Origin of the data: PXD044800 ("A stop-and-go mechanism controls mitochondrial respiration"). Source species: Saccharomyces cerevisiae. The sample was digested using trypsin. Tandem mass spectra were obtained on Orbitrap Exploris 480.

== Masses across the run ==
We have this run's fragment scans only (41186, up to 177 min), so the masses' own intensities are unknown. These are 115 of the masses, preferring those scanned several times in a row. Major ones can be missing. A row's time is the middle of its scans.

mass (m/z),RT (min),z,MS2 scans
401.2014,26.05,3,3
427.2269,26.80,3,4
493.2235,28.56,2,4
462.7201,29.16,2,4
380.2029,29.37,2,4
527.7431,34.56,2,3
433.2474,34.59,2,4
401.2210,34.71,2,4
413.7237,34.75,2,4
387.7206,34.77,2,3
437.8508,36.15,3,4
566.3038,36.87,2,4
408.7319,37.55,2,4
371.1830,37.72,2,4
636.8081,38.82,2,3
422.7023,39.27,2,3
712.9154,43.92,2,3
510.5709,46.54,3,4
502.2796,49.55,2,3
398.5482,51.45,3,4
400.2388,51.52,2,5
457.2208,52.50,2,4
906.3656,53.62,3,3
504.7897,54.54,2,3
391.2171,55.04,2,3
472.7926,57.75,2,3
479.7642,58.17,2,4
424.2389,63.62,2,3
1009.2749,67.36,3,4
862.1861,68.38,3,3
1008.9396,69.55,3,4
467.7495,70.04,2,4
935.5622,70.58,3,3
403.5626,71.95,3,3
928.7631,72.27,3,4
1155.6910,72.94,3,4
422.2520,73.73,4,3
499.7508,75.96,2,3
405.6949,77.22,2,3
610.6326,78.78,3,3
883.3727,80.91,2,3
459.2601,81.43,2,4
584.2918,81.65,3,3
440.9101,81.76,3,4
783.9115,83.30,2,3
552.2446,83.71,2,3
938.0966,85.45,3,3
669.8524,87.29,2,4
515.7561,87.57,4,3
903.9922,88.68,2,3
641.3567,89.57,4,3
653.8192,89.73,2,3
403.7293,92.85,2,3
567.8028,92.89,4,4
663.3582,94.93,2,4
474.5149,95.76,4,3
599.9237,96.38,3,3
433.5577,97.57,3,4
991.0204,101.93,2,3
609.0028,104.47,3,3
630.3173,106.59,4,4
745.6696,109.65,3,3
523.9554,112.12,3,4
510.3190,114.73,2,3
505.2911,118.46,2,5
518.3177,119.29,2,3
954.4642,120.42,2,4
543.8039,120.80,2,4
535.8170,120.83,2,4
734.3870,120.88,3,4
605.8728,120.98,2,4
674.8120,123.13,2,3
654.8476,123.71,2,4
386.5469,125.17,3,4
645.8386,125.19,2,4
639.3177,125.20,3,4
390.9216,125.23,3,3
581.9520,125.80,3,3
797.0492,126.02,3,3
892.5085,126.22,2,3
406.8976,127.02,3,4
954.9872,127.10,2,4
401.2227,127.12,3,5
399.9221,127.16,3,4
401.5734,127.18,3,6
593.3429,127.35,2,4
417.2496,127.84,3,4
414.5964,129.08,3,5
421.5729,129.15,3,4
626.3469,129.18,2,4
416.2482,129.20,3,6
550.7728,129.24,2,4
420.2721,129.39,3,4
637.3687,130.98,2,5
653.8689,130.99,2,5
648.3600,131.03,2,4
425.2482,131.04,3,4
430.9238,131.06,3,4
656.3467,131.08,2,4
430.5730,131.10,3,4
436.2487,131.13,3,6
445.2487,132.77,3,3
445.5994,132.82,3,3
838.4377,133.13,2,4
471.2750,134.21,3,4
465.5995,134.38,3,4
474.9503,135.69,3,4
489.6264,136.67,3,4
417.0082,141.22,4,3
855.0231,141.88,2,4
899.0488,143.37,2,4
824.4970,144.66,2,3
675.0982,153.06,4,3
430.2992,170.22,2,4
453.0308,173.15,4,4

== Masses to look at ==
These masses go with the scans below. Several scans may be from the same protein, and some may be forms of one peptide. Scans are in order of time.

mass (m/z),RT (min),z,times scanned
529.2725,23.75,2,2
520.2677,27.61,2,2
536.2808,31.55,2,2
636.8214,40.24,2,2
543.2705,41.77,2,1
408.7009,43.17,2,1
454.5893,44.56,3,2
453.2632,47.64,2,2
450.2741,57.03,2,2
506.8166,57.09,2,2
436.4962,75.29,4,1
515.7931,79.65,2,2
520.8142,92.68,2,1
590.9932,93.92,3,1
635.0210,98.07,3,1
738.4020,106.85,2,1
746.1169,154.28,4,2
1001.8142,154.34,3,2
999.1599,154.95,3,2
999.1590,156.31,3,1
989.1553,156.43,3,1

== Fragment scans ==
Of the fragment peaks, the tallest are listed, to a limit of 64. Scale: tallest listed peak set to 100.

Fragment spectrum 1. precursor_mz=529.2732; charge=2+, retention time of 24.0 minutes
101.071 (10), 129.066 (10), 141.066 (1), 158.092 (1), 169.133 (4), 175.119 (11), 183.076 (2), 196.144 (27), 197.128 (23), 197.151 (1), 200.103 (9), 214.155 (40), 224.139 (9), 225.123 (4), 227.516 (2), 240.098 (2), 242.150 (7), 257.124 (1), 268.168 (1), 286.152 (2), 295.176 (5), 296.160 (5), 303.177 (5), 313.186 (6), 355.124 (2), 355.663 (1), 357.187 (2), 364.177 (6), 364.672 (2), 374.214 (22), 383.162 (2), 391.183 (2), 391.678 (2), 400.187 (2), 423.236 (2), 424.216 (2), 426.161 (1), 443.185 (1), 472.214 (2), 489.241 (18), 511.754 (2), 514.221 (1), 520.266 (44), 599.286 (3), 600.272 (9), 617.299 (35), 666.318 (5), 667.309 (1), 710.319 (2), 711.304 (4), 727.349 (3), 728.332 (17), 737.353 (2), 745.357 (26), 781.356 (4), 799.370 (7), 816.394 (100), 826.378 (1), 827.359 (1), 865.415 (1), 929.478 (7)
First choice: QIAQQDAQR
Assignment confidence: firm
From: Prohibitin-2 (PHB2, P50085)
Peak labels: 101.071 a1; 158.092 y1-NH3; 175.119 y1; 200.103 int(AQ); 214.155 a2; 224.139 b2-H2O; 225.123 b2-NH3; 242.150 b2; 257.124 int(QQ); 286.152 y2-NH3; 295.176 b3-H2O; 296.160 b3-NH3; 303.177 y2; 313.186 b3; 357.187 y3-NH3; 364.177 y6-H2O(2+); 364.672 y6-NH3(2+); 374.214 y3; 400.187 y7-NH3(2+); 423.236 b4-H2O; 424.216 b4-NH3; 443.185 int(AQQD); 472.214 y4-NH3; 489.241 y4; 520.266 parent-H2O(2+); 599.286 y5-H2O; 600.272 y5-NH3; 617.299 y5; 666.318 b6-H2O; 667.309 b6-NH3; 727.349 y6-H2O; 728.332 y6-NH3; 737.353 b7-H2O; 745.357 y6; 799.370 y7-NH3; 816.394 y7; 865.415 b8-H2O; 929.478 y8

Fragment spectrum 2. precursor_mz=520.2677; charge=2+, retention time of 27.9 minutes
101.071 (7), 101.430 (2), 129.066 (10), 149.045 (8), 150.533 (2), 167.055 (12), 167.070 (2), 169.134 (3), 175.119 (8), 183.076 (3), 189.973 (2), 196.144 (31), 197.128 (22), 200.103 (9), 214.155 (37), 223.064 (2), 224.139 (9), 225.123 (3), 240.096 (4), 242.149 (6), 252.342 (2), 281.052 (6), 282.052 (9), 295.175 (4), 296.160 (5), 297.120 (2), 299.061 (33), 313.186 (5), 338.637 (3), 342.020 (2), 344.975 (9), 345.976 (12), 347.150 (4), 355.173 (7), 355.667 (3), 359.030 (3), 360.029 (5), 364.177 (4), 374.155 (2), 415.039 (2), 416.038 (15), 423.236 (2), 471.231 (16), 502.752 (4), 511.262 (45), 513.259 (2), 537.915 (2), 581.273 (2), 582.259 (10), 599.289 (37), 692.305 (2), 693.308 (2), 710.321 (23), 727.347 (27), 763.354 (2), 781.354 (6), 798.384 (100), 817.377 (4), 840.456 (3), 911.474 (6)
Against scan 1, the neutral mass is about 18.01 Da lighter. The peaks in common include scan 1's b2, b3 and y1. Shifted by that mass: scan 1's y4 to 471.231, y5 to 599.289, y6 to 727.347, y7 to 798.384, y8 to 911.474.
First choice: QIAQQD[Dehydrated]AQR
Assignment confidence: good
From: Prohibitin-2 (PHB2, P50085)
Peak labels: 101.071 a1; 175.119 y1; 200.103 int(AQ); 214.155 a2; 224.139 b2-H2O; 225.123 b2-NH3; 242.149 b2; 295.175 b3-H2O; 296.160 b3-NH3; 297.120 int(QD[Dehydrated]A); 313.186 b3; 355.173 y6-H2O(2+); 355.667 y6-NH3(2+); 364.177 y6(2+); 423.236 b4-H2O; 471.231 y4; 511.262 parent-H2O(2+); 581.273 y5-H2O; 582.259 y5-NH3; 599.289 y5; 710.321 y6-NH3; 727.347 y6; 781.354 y7-NH3; 798.384 y7; 911.474 y8

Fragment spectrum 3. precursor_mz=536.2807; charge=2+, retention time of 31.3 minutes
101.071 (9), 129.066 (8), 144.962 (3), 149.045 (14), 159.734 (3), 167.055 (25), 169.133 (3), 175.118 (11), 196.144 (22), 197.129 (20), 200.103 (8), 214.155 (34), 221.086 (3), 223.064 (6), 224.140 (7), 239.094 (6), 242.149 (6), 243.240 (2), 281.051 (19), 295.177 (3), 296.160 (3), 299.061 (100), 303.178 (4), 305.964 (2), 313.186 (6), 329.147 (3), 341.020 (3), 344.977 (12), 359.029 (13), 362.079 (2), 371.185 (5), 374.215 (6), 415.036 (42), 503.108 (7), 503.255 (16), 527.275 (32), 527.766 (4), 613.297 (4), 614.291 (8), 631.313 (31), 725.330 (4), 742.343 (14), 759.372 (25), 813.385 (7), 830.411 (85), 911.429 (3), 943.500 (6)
First choice: no peptide assigned

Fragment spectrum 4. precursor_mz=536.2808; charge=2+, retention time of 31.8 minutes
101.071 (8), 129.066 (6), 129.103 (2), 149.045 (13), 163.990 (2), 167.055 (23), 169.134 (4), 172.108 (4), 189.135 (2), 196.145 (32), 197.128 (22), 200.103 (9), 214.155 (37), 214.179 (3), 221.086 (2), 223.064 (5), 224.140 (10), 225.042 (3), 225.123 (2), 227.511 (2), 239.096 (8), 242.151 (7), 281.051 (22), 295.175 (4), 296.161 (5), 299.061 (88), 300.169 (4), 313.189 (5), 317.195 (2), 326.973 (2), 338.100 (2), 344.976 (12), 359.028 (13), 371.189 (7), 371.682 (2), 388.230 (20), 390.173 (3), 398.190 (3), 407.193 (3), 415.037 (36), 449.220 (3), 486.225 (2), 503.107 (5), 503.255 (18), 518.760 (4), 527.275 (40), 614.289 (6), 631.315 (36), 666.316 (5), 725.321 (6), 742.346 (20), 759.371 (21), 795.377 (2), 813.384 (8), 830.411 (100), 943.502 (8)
Compared with scan 1, this peptide measures about 14.02 Da heavier. Shared peaks include that scan's b2 and b3. Moved by the same mass: scan 1's y1 to 189.135, y2 to 317.195, y3 to 388.230, y4 to 503.255, y5 to 631.315.
First choice: QIAQQDAQR[Methyl]
Assignment confidence: good
From: Prohibitin-2 (PHB2, P50085)
Peak labels: 101.071 a1; 172.108 y1-NH3; 189.135 y1; 200.103 int(AQ); 214.155 a2; 224.140 b2-H2O; 225.123 b2-NH3; 242.151 b2; 295.175 b3-H2O; 296.161 b3-NH3; 300.169 y2-NH3; 313.189 b3; 317.195 y2; 371.189 y6-H2O(2+); 371.682 y6-NH3(2+); 388.230 y3; 407.193 y7-NH3(2+); 486.225 y4-NH3; 503.255 y4; 527.275 parent-H2O(2+); 614.289 y5-NH3; 631.315 y5; 666.316 b6-H2O; 742.346 y6-NH3; 759.371 y6; 813.384 y7-NH3; 830.411 y7; 943.502 y8

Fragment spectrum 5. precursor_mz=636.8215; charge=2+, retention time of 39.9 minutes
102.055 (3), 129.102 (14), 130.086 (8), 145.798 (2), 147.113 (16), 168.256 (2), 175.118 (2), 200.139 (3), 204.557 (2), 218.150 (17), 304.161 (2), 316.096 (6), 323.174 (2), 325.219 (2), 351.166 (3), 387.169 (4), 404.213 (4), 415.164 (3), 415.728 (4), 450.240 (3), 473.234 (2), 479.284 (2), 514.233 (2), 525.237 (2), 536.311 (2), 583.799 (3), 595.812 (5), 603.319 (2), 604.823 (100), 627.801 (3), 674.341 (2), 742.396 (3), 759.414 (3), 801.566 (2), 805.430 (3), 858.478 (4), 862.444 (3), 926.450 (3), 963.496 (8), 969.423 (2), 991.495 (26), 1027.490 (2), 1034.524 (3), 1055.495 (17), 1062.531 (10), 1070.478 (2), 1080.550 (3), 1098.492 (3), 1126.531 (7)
First choice: [Gln->pyro-Glu]-QGM[Oxidation]VVRAQGEAK
Assignment confidence: firm
From: Prohibitin-2 (PHB2, P50085)
Peak labels: 102.055 Imm-E; 129.102 y1-H2O; 130.086 y1-NH3; 147.113 y1; 200.139 y2-H2O; 218.150 y2; 316.096 b3; 351.166 b4-CH4SO; 387.169 a4; 404.213 y4; 415.164 b4; 514.233 b5; 604.823 parent-CH4SO(2+); 759.414 y7; 805.430 b8-CH4SO; 858.478 y8; 926.450 b9; 991.495 b10-CH4SO; 1055.495 b10; 1062.531 b11-CH4SO; 1126.531 b11

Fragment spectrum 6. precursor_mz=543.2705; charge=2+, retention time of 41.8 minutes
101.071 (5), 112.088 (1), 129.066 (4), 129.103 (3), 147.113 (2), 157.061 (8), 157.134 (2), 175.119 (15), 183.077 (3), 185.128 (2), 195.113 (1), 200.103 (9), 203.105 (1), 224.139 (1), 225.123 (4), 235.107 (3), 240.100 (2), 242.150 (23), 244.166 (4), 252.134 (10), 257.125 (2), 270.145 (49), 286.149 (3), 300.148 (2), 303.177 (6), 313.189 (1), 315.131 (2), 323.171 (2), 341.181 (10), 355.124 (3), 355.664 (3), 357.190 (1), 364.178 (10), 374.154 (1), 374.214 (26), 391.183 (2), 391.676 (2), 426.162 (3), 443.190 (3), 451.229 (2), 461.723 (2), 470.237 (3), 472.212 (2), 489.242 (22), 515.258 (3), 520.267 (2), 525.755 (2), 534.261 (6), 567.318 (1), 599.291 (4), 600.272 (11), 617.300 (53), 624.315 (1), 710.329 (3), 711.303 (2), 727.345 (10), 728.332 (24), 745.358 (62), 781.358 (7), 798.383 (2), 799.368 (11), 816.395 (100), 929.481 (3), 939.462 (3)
Against scan 1, this peptide measures about 27.99 Da heavier. The peaks in common include scan 1's y1, y2, y3, y4, y5, y6, y7 and y8. Shifted by that mass: scan 1's b2 to 270.145, b3 to 341.181.
First choice: [Formyl]-QIAQQDAQR
Assignment confidence: good
From: Prohibitin-2 (PHB2, P50085)
Peak labels: 101.071 Imm-Q; 112.088 Imm-R-NH3; 129.066 a1; 157.061 b1; 157.134 int(IA-CO); 175.119 y1; 185.128 int(IA); 200.103 int(AQ); 242.150 a2; 252.134 b2-H2O; 257.125 int(QQ); 270.145 b2; 286.149 y2-NH3; 300.148 y5-H2O(2+); 303.177 y2; 313.189 a3; 315.131 int(QDA); 323.171 b3-H2O; 341.181 b3; 357.190 y3-NH3; 364.178 y6-H2O(2+); 374.214 y3; 443.190 int(AQQD); 451.229 b4-H2O; 472.212 y4-NH3; 489.242 y4; 534.261 parent-H2O(2+); 599.291 y5-H2O; 600.272 y5-NH3; 617.300 y5; 727.345 y6-H2O; 728.332 y6-NH3; 745.358 y6; 798.383 y7-H2O; 799.368 y7-NH3; 816.395 y7; 929.481 y8

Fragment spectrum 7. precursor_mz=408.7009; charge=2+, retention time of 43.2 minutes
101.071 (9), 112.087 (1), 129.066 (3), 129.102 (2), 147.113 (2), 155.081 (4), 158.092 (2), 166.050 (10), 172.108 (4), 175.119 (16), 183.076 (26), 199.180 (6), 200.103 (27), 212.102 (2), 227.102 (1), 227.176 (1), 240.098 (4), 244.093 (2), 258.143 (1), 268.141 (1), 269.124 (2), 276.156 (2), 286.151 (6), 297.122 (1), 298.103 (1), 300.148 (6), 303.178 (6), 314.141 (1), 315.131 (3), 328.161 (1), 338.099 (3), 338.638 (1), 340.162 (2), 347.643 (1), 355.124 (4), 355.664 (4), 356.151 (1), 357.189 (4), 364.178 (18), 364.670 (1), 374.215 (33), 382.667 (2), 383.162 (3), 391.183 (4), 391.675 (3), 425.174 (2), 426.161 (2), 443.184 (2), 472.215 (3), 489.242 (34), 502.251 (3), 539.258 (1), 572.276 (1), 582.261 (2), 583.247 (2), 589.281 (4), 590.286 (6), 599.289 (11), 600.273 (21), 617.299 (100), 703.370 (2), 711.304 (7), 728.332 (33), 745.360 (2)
Relative to scan 1, the neutral mass is about 241.14 Da lighter. Shared peaks include scan 1's y1, y2, y3, y4, y5 and y6.
First choice: AQQDAQR
Assignment confidence: firm
From: Prohibitin-2 (PHB2, P50085)
Peak labels: 101.071 Imm-Q; 112.087 Imm-R-NH3; 158.092 y1-NH3; 172.108 a2; 175.119 y1; 183.076 b2-NH3; 200.103 b2; 244.093 int(QD); 286.151 y2-NH3; 300.148 y5-H2O(2+); 303.178 y2; 315.131 int(QDA); 328.161 b3; 357.189 y3-NH3; 364.178 y6-H2O(2+); 364.670 y6-NH3(2+); 374.215 y3; 425.174 b4-H2O; 426.161 b4-NH3; 443.184 b4; 472.215 y4-NH3; 489.242 y4; 599.289 y5-H2O; 600.273 y5-NH3; 617.299 y5; 728.332 y6-NH3; 745.360 y6

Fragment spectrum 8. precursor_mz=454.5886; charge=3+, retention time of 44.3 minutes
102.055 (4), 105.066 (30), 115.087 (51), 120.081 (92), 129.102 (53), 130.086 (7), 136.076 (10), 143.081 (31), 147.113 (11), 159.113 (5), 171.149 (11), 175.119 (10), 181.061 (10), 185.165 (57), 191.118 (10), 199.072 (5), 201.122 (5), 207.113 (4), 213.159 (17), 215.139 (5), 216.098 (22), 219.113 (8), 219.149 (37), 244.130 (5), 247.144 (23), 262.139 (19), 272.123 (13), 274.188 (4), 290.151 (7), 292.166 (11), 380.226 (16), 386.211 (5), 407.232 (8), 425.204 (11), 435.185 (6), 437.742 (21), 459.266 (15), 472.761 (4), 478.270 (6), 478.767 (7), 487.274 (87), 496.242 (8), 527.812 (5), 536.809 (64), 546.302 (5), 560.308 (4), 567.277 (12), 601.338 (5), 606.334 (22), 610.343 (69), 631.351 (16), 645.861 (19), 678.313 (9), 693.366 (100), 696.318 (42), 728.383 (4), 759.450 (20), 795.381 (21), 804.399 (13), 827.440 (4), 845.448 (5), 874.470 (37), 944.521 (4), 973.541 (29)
First choice: AAFVVDKARQEK
Assignment confidence: firm
From: Prohibitin-2 (PHB2, P50085)
Peak labels: 102.055 Imm-E; 115.087 a2; 120.081 Imm-F; 129.102 y1-H2O; 130.086 y1-NH3; 143.081 b2; 147.113 y1; 191.118 int(AF-CO); 219.113 int(AF); 219.149 int(FV-CO); 244.130 int(DK); 247.144 int(FV); 290.151 b3; 380.226 y6(2+); 407.232 y10(3+); 437.742 y7(2+); 478.270 y8-H2O(2+); 478.767 y8-H2O(2+) M+1; 487.274 y8(2+); 536.809 y9(2+); 601.338 y10-H2O(2+); 610.343 y10(2+); 631.351 y5; 645.861 y11(2+); 759.450 y6; 874.470 y7; 973.541 y8

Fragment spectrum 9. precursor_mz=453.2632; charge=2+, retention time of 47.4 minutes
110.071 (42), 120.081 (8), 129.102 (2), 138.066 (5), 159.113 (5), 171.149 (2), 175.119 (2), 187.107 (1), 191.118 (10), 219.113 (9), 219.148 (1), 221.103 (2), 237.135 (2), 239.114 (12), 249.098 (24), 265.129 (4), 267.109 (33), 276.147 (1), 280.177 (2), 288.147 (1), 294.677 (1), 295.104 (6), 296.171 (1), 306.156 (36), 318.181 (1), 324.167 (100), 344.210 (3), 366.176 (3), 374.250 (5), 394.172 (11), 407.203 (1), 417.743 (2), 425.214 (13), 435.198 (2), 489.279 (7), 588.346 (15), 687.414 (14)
First choice: AFVVDKAR
Assignment confidence: firm
From: Prohibitin-2 (PHB2, P50085)
Peak labels: 120.081 Imm-F; 175.119 y1; 191.118 a2; 219.113 b2; 294.677 y5(2+); 318.181 b3; 344.210 y6(2+); 374.250 y3; 417.743 y7(2+); 489.279 y4; 588.346 y5; 687.414 y6

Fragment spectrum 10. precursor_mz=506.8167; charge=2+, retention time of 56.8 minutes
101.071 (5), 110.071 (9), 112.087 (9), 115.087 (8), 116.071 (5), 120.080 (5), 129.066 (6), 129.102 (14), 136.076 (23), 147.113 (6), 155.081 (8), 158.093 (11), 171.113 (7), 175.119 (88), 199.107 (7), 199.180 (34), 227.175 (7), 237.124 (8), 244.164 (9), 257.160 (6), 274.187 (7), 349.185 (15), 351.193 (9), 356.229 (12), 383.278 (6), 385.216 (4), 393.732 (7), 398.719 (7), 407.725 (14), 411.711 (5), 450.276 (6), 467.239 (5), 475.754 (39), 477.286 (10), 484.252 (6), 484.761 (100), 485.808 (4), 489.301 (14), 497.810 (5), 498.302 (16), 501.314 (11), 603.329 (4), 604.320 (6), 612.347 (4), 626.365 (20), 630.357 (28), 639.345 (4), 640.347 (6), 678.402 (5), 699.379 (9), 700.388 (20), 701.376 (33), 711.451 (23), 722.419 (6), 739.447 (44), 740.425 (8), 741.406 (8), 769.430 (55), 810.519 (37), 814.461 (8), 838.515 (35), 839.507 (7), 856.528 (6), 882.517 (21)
First choice: LIRENLVR
Assignment confidence: firm
From: Prohibitin-2 (PHB2, P50085)
Peak labels: 112.087 Imm-R-NH3; 158.093 y1-NH3; 175.119 y1; 199.180 a2; 227.175 b2; 257.160 y2-NH3; 274.187 y2; 383.278 b3; 385.216 y6-NH3(2+); 393.732 y6(2+); 450.276 y7(2+); 497.810 parent-H2O(2+); 498.302 parent-NH3(2+); 501.314 y4; 612.347 y5-H2O; 626.365 b5; 630.357 y5; 711.451 a6; 722.419 b6-NH3; 739.447 b6; 769.430 y6-NH3; 810.519 a7; 838.515 b7; 882.517 y7-NH3

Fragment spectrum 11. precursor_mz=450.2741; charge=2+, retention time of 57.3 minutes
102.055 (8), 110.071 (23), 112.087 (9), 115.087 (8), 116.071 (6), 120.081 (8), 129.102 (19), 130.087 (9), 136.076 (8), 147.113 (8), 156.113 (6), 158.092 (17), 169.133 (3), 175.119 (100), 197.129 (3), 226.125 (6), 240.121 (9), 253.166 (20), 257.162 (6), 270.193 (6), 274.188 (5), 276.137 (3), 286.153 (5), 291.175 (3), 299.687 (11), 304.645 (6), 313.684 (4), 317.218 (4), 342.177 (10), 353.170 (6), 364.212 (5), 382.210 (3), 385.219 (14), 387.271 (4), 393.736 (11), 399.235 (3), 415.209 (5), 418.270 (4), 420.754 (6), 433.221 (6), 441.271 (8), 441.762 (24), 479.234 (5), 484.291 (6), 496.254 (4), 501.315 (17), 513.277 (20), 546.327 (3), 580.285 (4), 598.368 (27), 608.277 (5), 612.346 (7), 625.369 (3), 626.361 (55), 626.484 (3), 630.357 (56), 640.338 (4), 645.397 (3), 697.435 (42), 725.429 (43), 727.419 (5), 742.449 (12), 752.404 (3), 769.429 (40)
Compared with scan 10, the neutral mass is about 113.09 Da lighter. Recurring here: that scan's y1, y2, y4, y5 and y6(2+). Shifted by that mass: scan 10's b3 to 270.193 (b2 here), b5 to 513.277 (b4 here), b6 to 626.361 (b5 here), b7 to 725.429 (b6 here).
First choice: IRENLVR
Assignment confidence: firm
From: Prohibitin-2 (PHB2, P50085)
Peak labels: 102.055 Imm-E; 112.087 Imm-R-NH3; 158.092 y1-NH3; 175.119 y1; 253.166 b2-NH3; 257.162 y2-NH3; 270.193 b2; 274.188 y2; 286.153 int(RE); 313.684 b5(2+); 382.210 b3-NH3; 385.219 y6-NH3(2+); 387.271 y3; 393.736 y6(2+); 399.235 b3; 441.271 parent-H2O(2+); 441.762 parent-NH3(2+); 484.291 y4-NH3; 496.254 b4-NH3; 501.315 y4; 513.277 b4; 598.368 a5; 612.346 y5-H2O; 626.361 b5; 630.357 y5; 697.435 a6; 725.429 b6; 769.429 y6-NH3

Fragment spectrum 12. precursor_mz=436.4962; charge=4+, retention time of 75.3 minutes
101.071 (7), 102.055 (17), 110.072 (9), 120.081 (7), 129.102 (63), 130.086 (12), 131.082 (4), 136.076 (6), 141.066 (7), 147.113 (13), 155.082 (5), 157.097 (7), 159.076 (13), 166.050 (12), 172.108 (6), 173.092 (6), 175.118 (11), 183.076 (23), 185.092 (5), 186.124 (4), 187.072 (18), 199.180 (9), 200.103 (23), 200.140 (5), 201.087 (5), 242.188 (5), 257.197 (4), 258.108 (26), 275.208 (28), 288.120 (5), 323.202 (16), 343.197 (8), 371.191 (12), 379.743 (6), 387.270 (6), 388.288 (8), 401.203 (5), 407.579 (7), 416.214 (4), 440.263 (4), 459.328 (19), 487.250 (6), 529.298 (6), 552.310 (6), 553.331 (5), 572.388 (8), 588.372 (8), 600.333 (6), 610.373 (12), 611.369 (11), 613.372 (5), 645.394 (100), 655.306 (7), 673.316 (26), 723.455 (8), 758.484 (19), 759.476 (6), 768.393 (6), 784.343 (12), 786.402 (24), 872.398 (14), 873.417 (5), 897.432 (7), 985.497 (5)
First choice: AQGEAKSAELIGEAIKK
Assignment confidence: firm
From: Prohibitin-2 (PHB2, P50085)
Peak labels: 101.071 Imm-Q; 102.055 Imm-E; 129.102 y1-H2O; 130.086 y1-NH3; 147.113 y1; 172.108 a2; 183.076 b2-NH3; 200.103 b2; 257.197 y2-H2O; 258.108 int(GEA); 275.208 y2; 288.120 int(SAE); 323.202 y6(2+); 371.191 int(IGEA); 379.743 y7(2+); 388.288 y3; 401.203 int(SAEL); 416.214 int(EAKS); 459.328 y4; 588.372 y5; 645.394 y6; 655.306 b7-NH3; 758.484 y7; 985.497 b10

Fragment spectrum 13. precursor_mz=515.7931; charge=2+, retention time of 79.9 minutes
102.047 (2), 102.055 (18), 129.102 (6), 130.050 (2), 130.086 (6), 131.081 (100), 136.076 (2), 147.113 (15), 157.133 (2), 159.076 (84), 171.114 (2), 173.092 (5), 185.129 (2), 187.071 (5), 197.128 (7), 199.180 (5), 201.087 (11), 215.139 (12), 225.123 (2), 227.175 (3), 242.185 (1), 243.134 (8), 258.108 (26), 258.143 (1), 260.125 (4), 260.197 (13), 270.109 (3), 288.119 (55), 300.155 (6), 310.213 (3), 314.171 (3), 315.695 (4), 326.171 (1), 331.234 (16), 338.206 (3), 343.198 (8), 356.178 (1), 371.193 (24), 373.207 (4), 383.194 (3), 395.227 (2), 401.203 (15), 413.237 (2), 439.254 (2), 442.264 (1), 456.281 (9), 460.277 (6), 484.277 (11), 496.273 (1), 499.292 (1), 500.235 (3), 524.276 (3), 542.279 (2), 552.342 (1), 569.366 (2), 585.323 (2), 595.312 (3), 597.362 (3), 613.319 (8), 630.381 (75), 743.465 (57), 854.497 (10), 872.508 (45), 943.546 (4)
First choice: SAELIGEAIK
Assignment confidence: firm
From: Prohibitin-2 (PHB2, P50085)
Peak labels: 102.055 Imm-E; 129.102 y1-H2O; 130.086 y1-NH3; 131.081 a2; 147.113 y1; 157.133 int(AI-CO); 159.076 b2; 171.114 int(IG); 173.092 int(AE-CO); 185.129 int(AI); 187.071 int(GE); 199.180 int(LI-CO); 201.087 int(AE); 215.139 int(EL-CO); 225.123 int(EL-H2O); 227.175 int(LI); 242.185 y2-H2O; 243.134 int(EL); 258.108 int(GEA); 260.125 a3; 260.197 y2; 270.109 b3-H2O; 288.119 b3; 300.155 int(IGE); 314.171 int(AEL); 315.695 y6(2+); 331.234 y3; 371.193 int(IGEA); 373.207 a4; 383.194 b4-H2O; 401.203 b4; 413.237 int(ELIG); 442.264 y4-H2O; 460.277 y4; 496.273 b5-H2O; 499.292 y5-H2O; 630.381 y6; 743.465 y7; 854.497 y8-H2O; 872.508 y8; 943.546 y9

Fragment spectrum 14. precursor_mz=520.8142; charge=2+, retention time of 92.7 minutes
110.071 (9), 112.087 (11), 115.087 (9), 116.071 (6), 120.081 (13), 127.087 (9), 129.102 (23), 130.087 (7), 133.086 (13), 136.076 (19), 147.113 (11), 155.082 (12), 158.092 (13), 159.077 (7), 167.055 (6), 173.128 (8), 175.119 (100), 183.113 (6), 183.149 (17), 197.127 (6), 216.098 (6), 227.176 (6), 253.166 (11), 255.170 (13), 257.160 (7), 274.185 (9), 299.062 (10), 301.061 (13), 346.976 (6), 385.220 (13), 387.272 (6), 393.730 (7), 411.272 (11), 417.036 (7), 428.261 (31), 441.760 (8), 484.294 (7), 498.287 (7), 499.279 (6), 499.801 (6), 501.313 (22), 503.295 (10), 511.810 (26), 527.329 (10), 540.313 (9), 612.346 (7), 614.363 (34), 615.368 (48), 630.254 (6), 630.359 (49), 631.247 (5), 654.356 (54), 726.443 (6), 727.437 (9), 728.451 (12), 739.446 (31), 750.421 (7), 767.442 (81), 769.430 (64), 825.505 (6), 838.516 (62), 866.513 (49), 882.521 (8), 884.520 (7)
Relative to scan 10, the neutral mass is about 28.00 Da heavier. The peaks in common include that scan's y1, y2, y4, y5 and y6(2+). Moved by the same mass: that scan's b2 to 255.170, b3 to 411.272, b5 to 654.356, b6 to 767.442, b7 to 866.513.
First choice: [Formyl]-LIRENLVR
Assignment confidence: good
From: Prohibitin-2 (PHB2, P50085)
Peak labels: 112.087 Imm-R-NH3; 158.092 y1-NH3; 175.119 y1; 227.176 a2; 255.170 b2; 257.160 y2-NH3; 274.185 y2; 385.220 y6-NH3(2+); 387.272 y3; 393.730 y6(2+); 411.272 b3; 441.760 y7-NH3(2+); 484.294 y4-NH3; 501.313 y4; 511.810 parent-H2O(2+); 540.313 b4; 612.346 y5-H2O; 630.359 y5; 654.356 b5; 739.446 a6; 750.421 b6-NH3; 767.442 b6; 769.430 y6-NH3; 838.516 a7; 866.513 b7; 882.521 y7-NH3

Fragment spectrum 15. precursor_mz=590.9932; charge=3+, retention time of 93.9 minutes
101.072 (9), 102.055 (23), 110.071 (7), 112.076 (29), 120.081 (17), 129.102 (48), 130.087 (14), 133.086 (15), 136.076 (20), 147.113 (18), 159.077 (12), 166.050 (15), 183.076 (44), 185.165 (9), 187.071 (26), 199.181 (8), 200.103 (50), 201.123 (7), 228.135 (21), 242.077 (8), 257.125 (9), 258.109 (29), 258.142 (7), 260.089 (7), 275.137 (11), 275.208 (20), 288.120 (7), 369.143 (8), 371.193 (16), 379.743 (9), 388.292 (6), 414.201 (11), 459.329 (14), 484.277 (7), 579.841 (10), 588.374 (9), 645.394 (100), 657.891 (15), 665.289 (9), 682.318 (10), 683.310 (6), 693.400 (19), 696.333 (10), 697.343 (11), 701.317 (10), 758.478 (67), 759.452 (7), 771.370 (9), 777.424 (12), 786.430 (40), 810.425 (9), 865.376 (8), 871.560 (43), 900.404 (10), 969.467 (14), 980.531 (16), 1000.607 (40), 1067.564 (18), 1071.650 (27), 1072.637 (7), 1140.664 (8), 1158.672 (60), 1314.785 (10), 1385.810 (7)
Compared with scan 12, this peptide measures about 28.00 Da heavier. Shared peaks include scan 12's y1, y2, y3, y4, y5, y6, y7 and y7(2+).
First choice: AQGEAK[Formyl]SAELIGEAIKK
Assignment confidence: good
From: Prohibitin-2 (PHB2, P50085)
Peak labels: 101.072 Imm-Q; 102.055 Imm-E; 129.102 y1-H2O; 130.087 y1-NH3; 147.113 y1; 159.077 int(SA); 183.076 b2-NH3; 187.071 int(GE); 200.103 b2; 228.135 int(AK[Formyl]); 257.125 b3; 258.109 int(GEA); 275.208 y2; 288.120 int(SAE); 369.143 b4-NH3; 371.193 int(IGEA); 379.743 y7(2+); 388.292 y3; 414.201 int(GEAK[Formyl]); 459.329 y4; 579.841 y11(2+); 588.374 y5; 645.394 y6; 657.891 y12(2+); 682.318 b7-H2O; 693.400 y13(2+); 758.478 y7; 771.370 b8; 777.424 y15-H2O(2+); 786.430 y15(2+); 871.560 y8; 900.404 b9; 1000.607 y9; 1071.650 y10; 1140.664 y11-H2O; 1158.672 y11; 1385.810 y13

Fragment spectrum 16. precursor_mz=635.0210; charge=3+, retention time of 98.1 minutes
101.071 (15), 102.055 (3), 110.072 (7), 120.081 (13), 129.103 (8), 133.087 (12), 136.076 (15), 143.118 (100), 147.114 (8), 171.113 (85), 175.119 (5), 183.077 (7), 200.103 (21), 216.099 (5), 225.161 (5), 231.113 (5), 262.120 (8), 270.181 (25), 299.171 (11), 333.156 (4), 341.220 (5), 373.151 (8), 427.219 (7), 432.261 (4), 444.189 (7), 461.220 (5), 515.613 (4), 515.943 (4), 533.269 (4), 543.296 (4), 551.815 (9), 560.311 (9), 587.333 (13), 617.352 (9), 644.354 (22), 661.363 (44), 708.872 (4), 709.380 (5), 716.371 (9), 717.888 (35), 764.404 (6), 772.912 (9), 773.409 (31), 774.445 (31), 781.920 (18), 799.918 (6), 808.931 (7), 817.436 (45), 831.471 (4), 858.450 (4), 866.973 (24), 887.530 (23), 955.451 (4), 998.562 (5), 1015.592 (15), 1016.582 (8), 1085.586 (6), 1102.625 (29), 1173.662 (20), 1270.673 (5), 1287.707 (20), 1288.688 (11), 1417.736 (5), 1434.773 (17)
First choice: AVVAQFNASQLITQREK
Assignment confidence: firm
From: Prohibitin-2 (PHB2, P50085)
Peak labels: 101.071 Imm-Q; 102.055 Imm-E; 120.081 Imm-F; 129.103 y1-H2O; 143.118 a2; 147.114 y1; 171.113 b2; 200.103 int(AQ); 216.099 int(SQ); 262.120 int(FN); 270.181 b3; 299.171 int(VAQ); 333.156 int(FNA); 341.220 b4; 432.261 y3; 543.296 y4-NH3; 551.815 y9(2+); 560.311 y4; 587.333 y10(2+); 644.354 y11(2+); 661.363 y5; 709.380 y12-NH3(2+); 717.888 y12(2+); 772.912 y13-H2O(2+); 773.409 y13-NH3(2+); 774.445 y6; 781.920 y13(2+); 808.931 y14-NH3(2+); 817.436 y14(2+); 858.450 y15-NH3(2+); 866.973 y15(2+); 887.530 y7; 998.562 y8-NH3; 1015.592 y8; 1085.586 y9-NH3; 1102.625 y9; 1173.662 y10; 1270.673 y11-NH3; 1287.707 y11; 1417.736 y12-NH3; 1434.773 y12

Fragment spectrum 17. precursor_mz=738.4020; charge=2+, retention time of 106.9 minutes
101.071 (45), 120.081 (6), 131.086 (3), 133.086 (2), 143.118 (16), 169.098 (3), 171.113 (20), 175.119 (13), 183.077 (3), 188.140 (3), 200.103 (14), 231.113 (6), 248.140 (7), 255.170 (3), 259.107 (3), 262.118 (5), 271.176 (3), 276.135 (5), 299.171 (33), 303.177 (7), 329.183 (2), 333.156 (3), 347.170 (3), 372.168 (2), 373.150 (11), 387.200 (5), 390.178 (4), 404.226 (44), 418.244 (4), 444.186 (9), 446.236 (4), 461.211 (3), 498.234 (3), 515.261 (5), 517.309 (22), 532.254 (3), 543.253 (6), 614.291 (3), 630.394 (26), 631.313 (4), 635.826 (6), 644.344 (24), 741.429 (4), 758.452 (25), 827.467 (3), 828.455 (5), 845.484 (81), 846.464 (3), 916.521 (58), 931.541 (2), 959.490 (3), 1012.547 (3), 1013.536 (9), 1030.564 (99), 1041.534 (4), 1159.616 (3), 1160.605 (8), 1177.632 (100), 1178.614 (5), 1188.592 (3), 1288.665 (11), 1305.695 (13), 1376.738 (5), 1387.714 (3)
First choice: VAQFNASQLITQR
Assignment confidence: firm
From: Prohibitin-2 (PHB2, P50085)
Peak labels: 101.071 Imm-Q; 120.081 Imm-F; 143.118 a2; 171.113 b2; 175.119 y1; 200.103 int(AQ); 248.140 int(QF-CO); 262.118 int(FN); 271.176 a3; 276.135 int(QF); 299.171 b3; 303.177 y2; 329.183 int(SQL); 333.156 int(FNA); 347.170 int(AQF); 387.200 y3-NH3; 390.178 int(QFN); 404.226 y3; 418.244 a4; 446.236 b4; 517.309 y4; 543.253 b5-NH3; 614.291 b6-NH3; 630.394 y5; 644.344 y11-H2O(2+); 741.429 y6-NH3; 758.452 y6; 827.467 y7-H2O; 828.455 y7-NH3; 845.484 y7; 916.521 y8; 959.490 b9; 1012.547 y9-H2O; 1013.536 y9-NH3; 1030.564 y9; 1159.616 y10-H2O; 1160.605 y10-NH3; 1177.632 y10; 1288.665 y11-NH3; 1305.695 y11; 1376.738 y12

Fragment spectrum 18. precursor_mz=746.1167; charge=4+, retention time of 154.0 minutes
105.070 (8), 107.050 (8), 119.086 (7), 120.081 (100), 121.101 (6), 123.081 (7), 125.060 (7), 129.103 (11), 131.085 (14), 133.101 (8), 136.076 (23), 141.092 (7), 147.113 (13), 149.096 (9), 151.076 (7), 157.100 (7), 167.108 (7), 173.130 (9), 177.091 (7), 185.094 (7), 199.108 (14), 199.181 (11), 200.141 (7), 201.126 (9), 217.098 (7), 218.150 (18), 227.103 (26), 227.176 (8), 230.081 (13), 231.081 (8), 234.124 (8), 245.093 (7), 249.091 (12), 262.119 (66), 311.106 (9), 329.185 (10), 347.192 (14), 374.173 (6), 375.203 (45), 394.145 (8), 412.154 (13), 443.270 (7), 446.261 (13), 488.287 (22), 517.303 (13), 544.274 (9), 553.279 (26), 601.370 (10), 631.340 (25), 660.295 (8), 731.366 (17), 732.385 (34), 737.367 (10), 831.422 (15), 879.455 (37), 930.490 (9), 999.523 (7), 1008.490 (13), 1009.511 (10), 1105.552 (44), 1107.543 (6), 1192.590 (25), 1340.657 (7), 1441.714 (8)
First choice: FNILLDDVSITYM[Oxidation]TFSPEFTNAVEAK
Assignment confidence: firm
From: Prohibitin-2 (PHB2, P50085)
Peak labels: 120.081 Imm-F; 129.103 y1-H2O; 136.076 Imm-Y; 147.113 y1; 185.094 int(SP); 199.108 int(PE-CO); 199.181 int(IL-CO); 200.141 y2-H2O; 201.126 y2-NH3; 218.150 y2; 227.103 int(PE); 227.176 int(IL); 231.081 int(M[Oxidation]T-H2O); 234.124 a2; 245.093 b2-NH3; 249.091 int(M[Oxidation]T); 262.119 b2; 311.106 int(YM[Oxidation]); 329.185 y3-H2O; 347.192 y3; 374.173 int(PEF); 375.203 b3; 394.145 int(TYM[Oxidation]-H2O); 412.154 int(TYM[Oxidation]); 446.261 y4; 488.287 b4; 517.303 y5; 544.274 y10-H2O(2+); 553.279 y10(2+); 601.370 b5; 631.340 y6; 660.295 int(PEFTNA); 732.385 y7; 831.422 b7; 879.455 y8; 930.490 b8; 999.523 b9-H2O; 1008.490 y9; 1105.552 y10; 1192.590 y11

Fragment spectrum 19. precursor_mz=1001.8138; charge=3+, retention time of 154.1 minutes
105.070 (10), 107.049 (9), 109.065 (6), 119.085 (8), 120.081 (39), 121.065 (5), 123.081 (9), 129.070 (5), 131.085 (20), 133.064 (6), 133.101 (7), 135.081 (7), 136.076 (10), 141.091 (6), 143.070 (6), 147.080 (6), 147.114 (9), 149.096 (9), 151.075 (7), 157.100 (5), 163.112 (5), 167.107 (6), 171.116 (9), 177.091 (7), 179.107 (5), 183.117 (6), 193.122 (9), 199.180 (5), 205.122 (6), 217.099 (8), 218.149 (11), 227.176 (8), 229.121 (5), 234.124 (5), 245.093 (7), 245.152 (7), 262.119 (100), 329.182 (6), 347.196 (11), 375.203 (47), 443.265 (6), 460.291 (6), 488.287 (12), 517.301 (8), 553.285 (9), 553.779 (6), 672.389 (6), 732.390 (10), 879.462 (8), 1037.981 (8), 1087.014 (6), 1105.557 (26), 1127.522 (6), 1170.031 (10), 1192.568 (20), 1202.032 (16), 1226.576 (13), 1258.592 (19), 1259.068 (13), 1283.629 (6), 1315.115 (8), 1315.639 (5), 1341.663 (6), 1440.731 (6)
First choice: FNILLDDVSITYM[Oxidation]TFSPEFTNAVEAK + a sodium ion in place of a proton (+21.982 Da) (site open)
Assignment confidence: tentative
From: Prohibitin-2 (PHB2, P50085), if the peptide is right
Peak labels: 120.081 Imm-F; 136.076 Imm-Y; 147.114 y1; 199.180 int(IL-CO); 218.149 y2; 227.176 int(IL); 234.124 a2; 245.093 b2-NH3; 262.119 b2; 329.182 y3-H2O; 347.196 y3; 375.203 b3; 460.291 a4; 488.287 b4; 517.301 y5; 553.285 y10(2+); 732.390 y7; 879.462 y8; 1105.557 y10; 1192.568 y11; 1202.032 y21(2+); 1226.576 y22-CH4SO(2+); 1258.592 y22(2+); 1315.115 y23(2+)

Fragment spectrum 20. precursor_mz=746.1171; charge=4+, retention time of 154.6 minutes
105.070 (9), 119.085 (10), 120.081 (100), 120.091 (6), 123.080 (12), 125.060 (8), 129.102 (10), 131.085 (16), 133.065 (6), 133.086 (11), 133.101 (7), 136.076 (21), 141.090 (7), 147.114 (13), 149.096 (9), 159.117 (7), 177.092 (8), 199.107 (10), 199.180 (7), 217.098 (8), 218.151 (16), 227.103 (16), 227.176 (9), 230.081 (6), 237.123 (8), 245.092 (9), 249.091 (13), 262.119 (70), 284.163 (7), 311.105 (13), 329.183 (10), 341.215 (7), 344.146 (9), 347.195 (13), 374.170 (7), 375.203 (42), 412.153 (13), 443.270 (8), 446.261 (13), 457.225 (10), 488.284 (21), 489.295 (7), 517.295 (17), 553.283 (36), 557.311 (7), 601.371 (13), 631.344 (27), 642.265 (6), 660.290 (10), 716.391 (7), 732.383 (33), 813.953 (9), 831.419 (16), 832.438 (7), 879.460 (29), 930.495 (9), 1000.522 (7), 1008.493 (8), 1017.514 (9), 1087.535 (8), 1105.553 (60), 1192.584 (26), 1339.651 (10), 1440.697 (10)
Same precursor as scan 18. The peaks in common include that scan's y5, y6, y7, y8, y9, y10, y10(2+) and y11.
First choice: FNILLDDVSITYM[Oxidation]TFSPEFTNAVEAK
Assignment confidence: firm
From: Prohibitin-2 (PHB2, P50085)
Peak labels: 120.081 Imm-F; 129.102 y1-H2O; 136.076 Imm-Y; 147.114 y1; 199.107 int(PE-CO); 199.180 int(IL-CO); 218.151 y2; 227.103 int(PE); 227.176 int(IL); 245.092 b2-NH3; 249.091 int(M[Oxidation]T); 262.119 b2; 311.105 int(YM[Oxidation]); 329.183 y3-H2O; 344.146 int(LDD); 347.195 y3; 374.170 int(PEF); 375.203 b3; 412.153 int(TYM[Oxidation]); 446.261 y4; 488.284 b4; 517.295 y5; 553.283 y10(2+); 601.371 b5; 631.344 y6; 716.391 b6; 732.383 y7; 831.419 b7; 879.460 y8; 930.495 b8; 1008.493 y9; 1017.514 b9; 1087.535 y10-H2O; 1105.553 y10; 1192.584 y11; 1339.651 y12; 1440.697 y13

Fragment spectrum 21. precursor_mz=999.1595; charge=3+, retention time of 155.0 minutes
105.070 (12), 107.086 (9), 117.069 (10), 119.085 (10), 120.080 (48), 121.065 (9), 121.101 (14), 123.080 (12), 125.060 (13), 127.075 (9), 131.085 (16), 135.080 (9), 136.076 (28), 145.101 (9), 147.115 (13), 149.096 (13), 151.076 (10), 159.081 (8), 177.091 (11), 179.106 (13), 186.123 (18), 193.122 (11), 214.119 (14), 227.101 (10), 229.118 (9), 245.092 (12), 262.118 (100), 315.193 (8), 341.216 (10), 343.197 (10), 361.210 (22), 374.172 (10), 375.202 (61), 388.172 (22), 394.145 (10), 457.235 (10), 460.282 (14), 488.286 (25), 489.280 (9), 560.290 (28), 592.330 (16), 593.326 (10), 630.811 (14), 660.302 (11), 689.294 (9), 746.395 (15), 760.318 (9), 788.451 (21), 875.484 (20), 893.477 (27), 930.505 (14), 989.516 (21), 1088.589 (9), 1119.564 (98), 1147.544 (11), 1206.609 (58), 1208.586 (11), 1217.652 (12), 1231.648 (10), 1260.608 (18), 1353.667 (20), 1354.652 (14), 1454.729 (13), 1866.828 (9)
Against scan 20, the neutral mass is about 14.02 Da heavier. Recurring here: scan 20's b2, b3, b4, b8 and y1. Shifted by that mass: scan 20's y3 to 361.210, y4 to 460.282, y7 to 746.395, y8 to 893.477, y10 to 1119.564.
First choice: FNILLDDVSITYM[Oxidation]TFSPEFTNAVE[Methyl]AK
Assignment confidence: good
From: Prohibitin-2 (PHB2, P50085)
Peak labels: 120.080 Imm-F; 136.076 Imm-Y; 147.115 y1; 229.118 int(LD); 245.092 b2-NH3; 262.118 b2; 343.197 y3-H2O; 361.210 y3; 374.172 int(PEF); 375.202 b3; 460.282 y4; 488.286 b4; 560.290 y10(2+); 660.302 int(PEFTNA); 746.395 y7; 893.477 y8; 930.505 b8; 1119.564 y10; 1206.609 y11; 1231.648 b11; 1353.667 y12; 1454.729 y13

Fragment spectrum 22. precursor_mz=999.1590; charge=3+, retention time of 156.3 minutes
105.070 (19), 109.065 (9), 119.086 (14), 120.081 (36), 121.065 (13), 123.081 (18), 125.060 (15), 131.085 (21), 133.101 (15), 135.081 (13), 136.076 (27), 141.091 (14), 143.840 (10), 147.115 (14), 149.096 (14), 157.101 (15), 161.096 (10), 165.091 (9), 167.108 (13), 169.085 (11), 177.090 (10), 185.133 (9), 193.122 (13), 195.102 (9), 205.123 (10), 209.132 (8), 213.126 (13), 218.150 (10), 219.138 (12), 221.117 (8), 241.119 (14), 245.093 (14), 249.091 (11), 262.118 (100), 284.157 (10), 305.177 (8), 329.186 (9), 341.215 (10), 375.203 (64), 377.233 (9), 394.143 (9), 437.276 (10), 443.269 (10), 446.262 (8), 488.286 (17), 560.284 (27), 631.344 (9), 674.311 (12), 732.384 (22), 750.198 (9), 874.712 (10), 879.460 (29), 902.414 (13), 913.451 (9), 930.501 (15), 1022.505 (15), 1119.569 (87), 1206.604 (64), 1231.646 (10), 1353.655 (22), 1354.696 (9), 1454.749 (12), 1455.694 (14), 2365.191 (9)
Same precursor as scan 21. A modification may sit on another residue here, which would move the fragments between the two sites. The peaks in common include that scan's b4, b8, b11, y1, y10, y10(2+), y11 and y12.
First choice: FNILLDDVSITYM[Oxidation]TFSPE[Methyl]FTNAVEAK
Assignment confidence: good
From: Prohibitin-2 (PHB2, P50085)
Peak labels: 120.081 Imm-F; 136.076 Imm-Y; 147.115 y1; 165.091 y3-H2O(2+); 213.126 int(PE[Methyl]-CO); 218.150 y2; 241.119 int(PE[Methyl]); 245.093 b2-NH3; 249.091 int(M[Oxidation]T); 262.118 b2; 329.186 y3-H2O; 375.203 b3; 446.262 y4; 488.286 b4; 560.284 y10(2+); 631.344 y6; 674.311 int(PE[Methyl]FTNA); 732.384 y7; 879.460 y8; 913.451 b8-NH3; 930.501 b8; 1022.505 y9; 1119.569 y10; 1206.604 y11; 1231.646 b11; 1353.655 y12

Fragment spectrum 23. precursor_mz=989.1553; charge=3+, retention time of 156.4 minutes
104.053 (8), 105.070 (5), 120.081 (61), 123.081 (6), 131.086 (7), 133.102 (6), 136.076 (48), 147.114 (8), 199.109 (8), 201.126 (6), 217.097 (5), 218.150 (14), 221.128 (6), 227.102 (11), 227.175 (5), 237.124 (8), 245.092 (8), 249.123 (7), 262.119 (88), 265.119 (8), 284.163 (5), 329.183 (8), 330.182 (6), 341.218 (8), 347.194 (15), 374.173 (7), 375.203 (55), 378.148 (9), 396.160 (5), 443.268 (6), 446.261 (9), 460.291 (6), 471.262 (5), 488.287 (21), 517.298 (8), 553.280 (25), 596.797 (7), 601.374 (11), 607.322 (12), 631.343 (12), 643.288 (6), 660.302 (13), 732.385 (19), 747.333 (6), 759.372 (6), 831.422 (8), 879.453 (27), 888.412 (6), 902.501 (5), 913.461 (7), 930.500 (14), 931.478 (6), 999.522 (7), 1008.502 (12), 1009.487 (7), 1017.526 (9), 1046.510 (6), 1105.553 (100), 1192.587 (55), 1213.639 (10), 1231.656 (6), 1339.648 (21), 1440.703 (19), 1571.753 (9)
Relative to scan 18, this peptide measures about 15.99 Da lighter. Shared peaks include scan 18's y5, y6, y7, y8, y9, y10, y10(2+) and y11.
First choice: FNILLDDVSITYMTFSPEFTNAVEAK
Assignment confidence: firm
From: Prohibitin-2 (PHB2, P50085)
Peak labels: 104.053 Imm-M; 120.081 Imm-F; 136.076 Imm-Y; 147.114 y1; 199.109 int(PE-CO); 201.126 y2-NH3; 218.150 y2; 221.128 int(TF-CO); 227.102 int(PE); 227.175 int(IL); 237.124 int(TY-CO); 245.092 b2-NH3; 249.123 int(TF); 262.119 b2; 265.119 int(TY); 329.183 y3-H2O; 341.218 int(NIL); 347.194 y3; 374.173 int(PEF); 375.203 b3; 378.148 int(TYM-H2O); 396.160 int(TYM); 446.261 y4; 460.291 a4; 471.262 b4-NH3; 488.287 b4; 517.298 y5; 553.280 y10(2+); 596.797 y11(2+); 601.374 b5; 631.343 y6; 660.302 int(PEFTNA); 732.385 y7; 831.422 b7; 879.453 y8; 902.501 a8; 913.461 b8-NH3; 930.500 b8; 999.522 b9-H2O; 1008.502 y9; 1009.487 y18-H2O(2+); 1017.526 b9; 1105.553 y10; 1192.587 y11; 1213.639 b11-H2O; 1231.656 b11; 1339.648 y12; 1440.703 y13; 1571.753 y14

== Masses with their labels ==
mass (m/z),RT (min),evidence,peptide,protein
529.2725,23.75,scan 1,QIAQQDAQR,PHB2
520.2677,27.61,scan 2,QIAQQD[Dehydrated]AQR,PHB2
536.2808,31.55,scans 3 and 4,QIAQQDAQR[Methyl],PHB2
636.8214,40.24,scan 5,[Gln->pyro-Glu]-QGM[Oxidation]VVRAQGEAK,PHB2
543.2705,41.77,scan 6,[Formyl]-QIAQQDAQR,PHB2
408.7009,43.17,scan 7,AQQDAQR,PHB2
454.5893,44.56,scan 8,AAFVVDKARQEK,PHB2
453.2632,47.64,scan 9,AFVVDKAR,PHB2
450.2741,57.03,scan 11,IRENLVR,PHB2
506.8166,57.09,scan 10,LIRENLVR,PHB2
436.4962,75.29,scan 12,AQGEAKSAELIGEAIKK,PHB2
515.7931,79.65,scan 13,SAELIGEAIK,PHB2
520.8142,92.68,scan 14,[Formyl]-LIRENLVR,PHB2
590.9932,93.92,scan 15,AQGEAK[Formyl]SAELIGEAIKK,PHB2
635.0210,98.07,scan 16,AVVAQFNASQLITQREK,PHB2
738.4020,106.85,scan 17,VAQFNASQLITQR,PHB2
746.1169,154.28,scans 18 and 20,FNILLDDVSITYM[Oxidation]TFSPEFTNAVEAK,PHB2
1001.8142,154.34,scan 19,FNILLDDVSITYM[Oxidation]TFSPEFTNAVEAK + a sodium ion in place of a proton (+21.982 Da) (site open) (only a guess),"PHB2, if the peptide is right"
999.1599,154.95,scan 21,FNILLDDVSITYM[Oxidation]TFSPEFTNAVE[Methyl]AK,PHB2
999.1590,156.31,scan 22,FNILLDDVSITYM[Oxidation]TFSPE[Methyl]FTNAVEAK,PHB2
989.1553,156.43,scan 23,FNILLDDVSITYMTFSPEFTNAVEAK,PHB2

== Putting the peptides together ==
- Scans 1, 2, 4, 5, 6, 7, 8, 9, 10, 11, 12, 13, 14, 15, 16, 17, 18, 20, 21, 22 and 23: 12 peptides of Prohibitin-2 (PHB2, P50085). These scans cover residues 160-176, 180-187 and 192-261 of its 310 residues. Scan 19 may belong here too.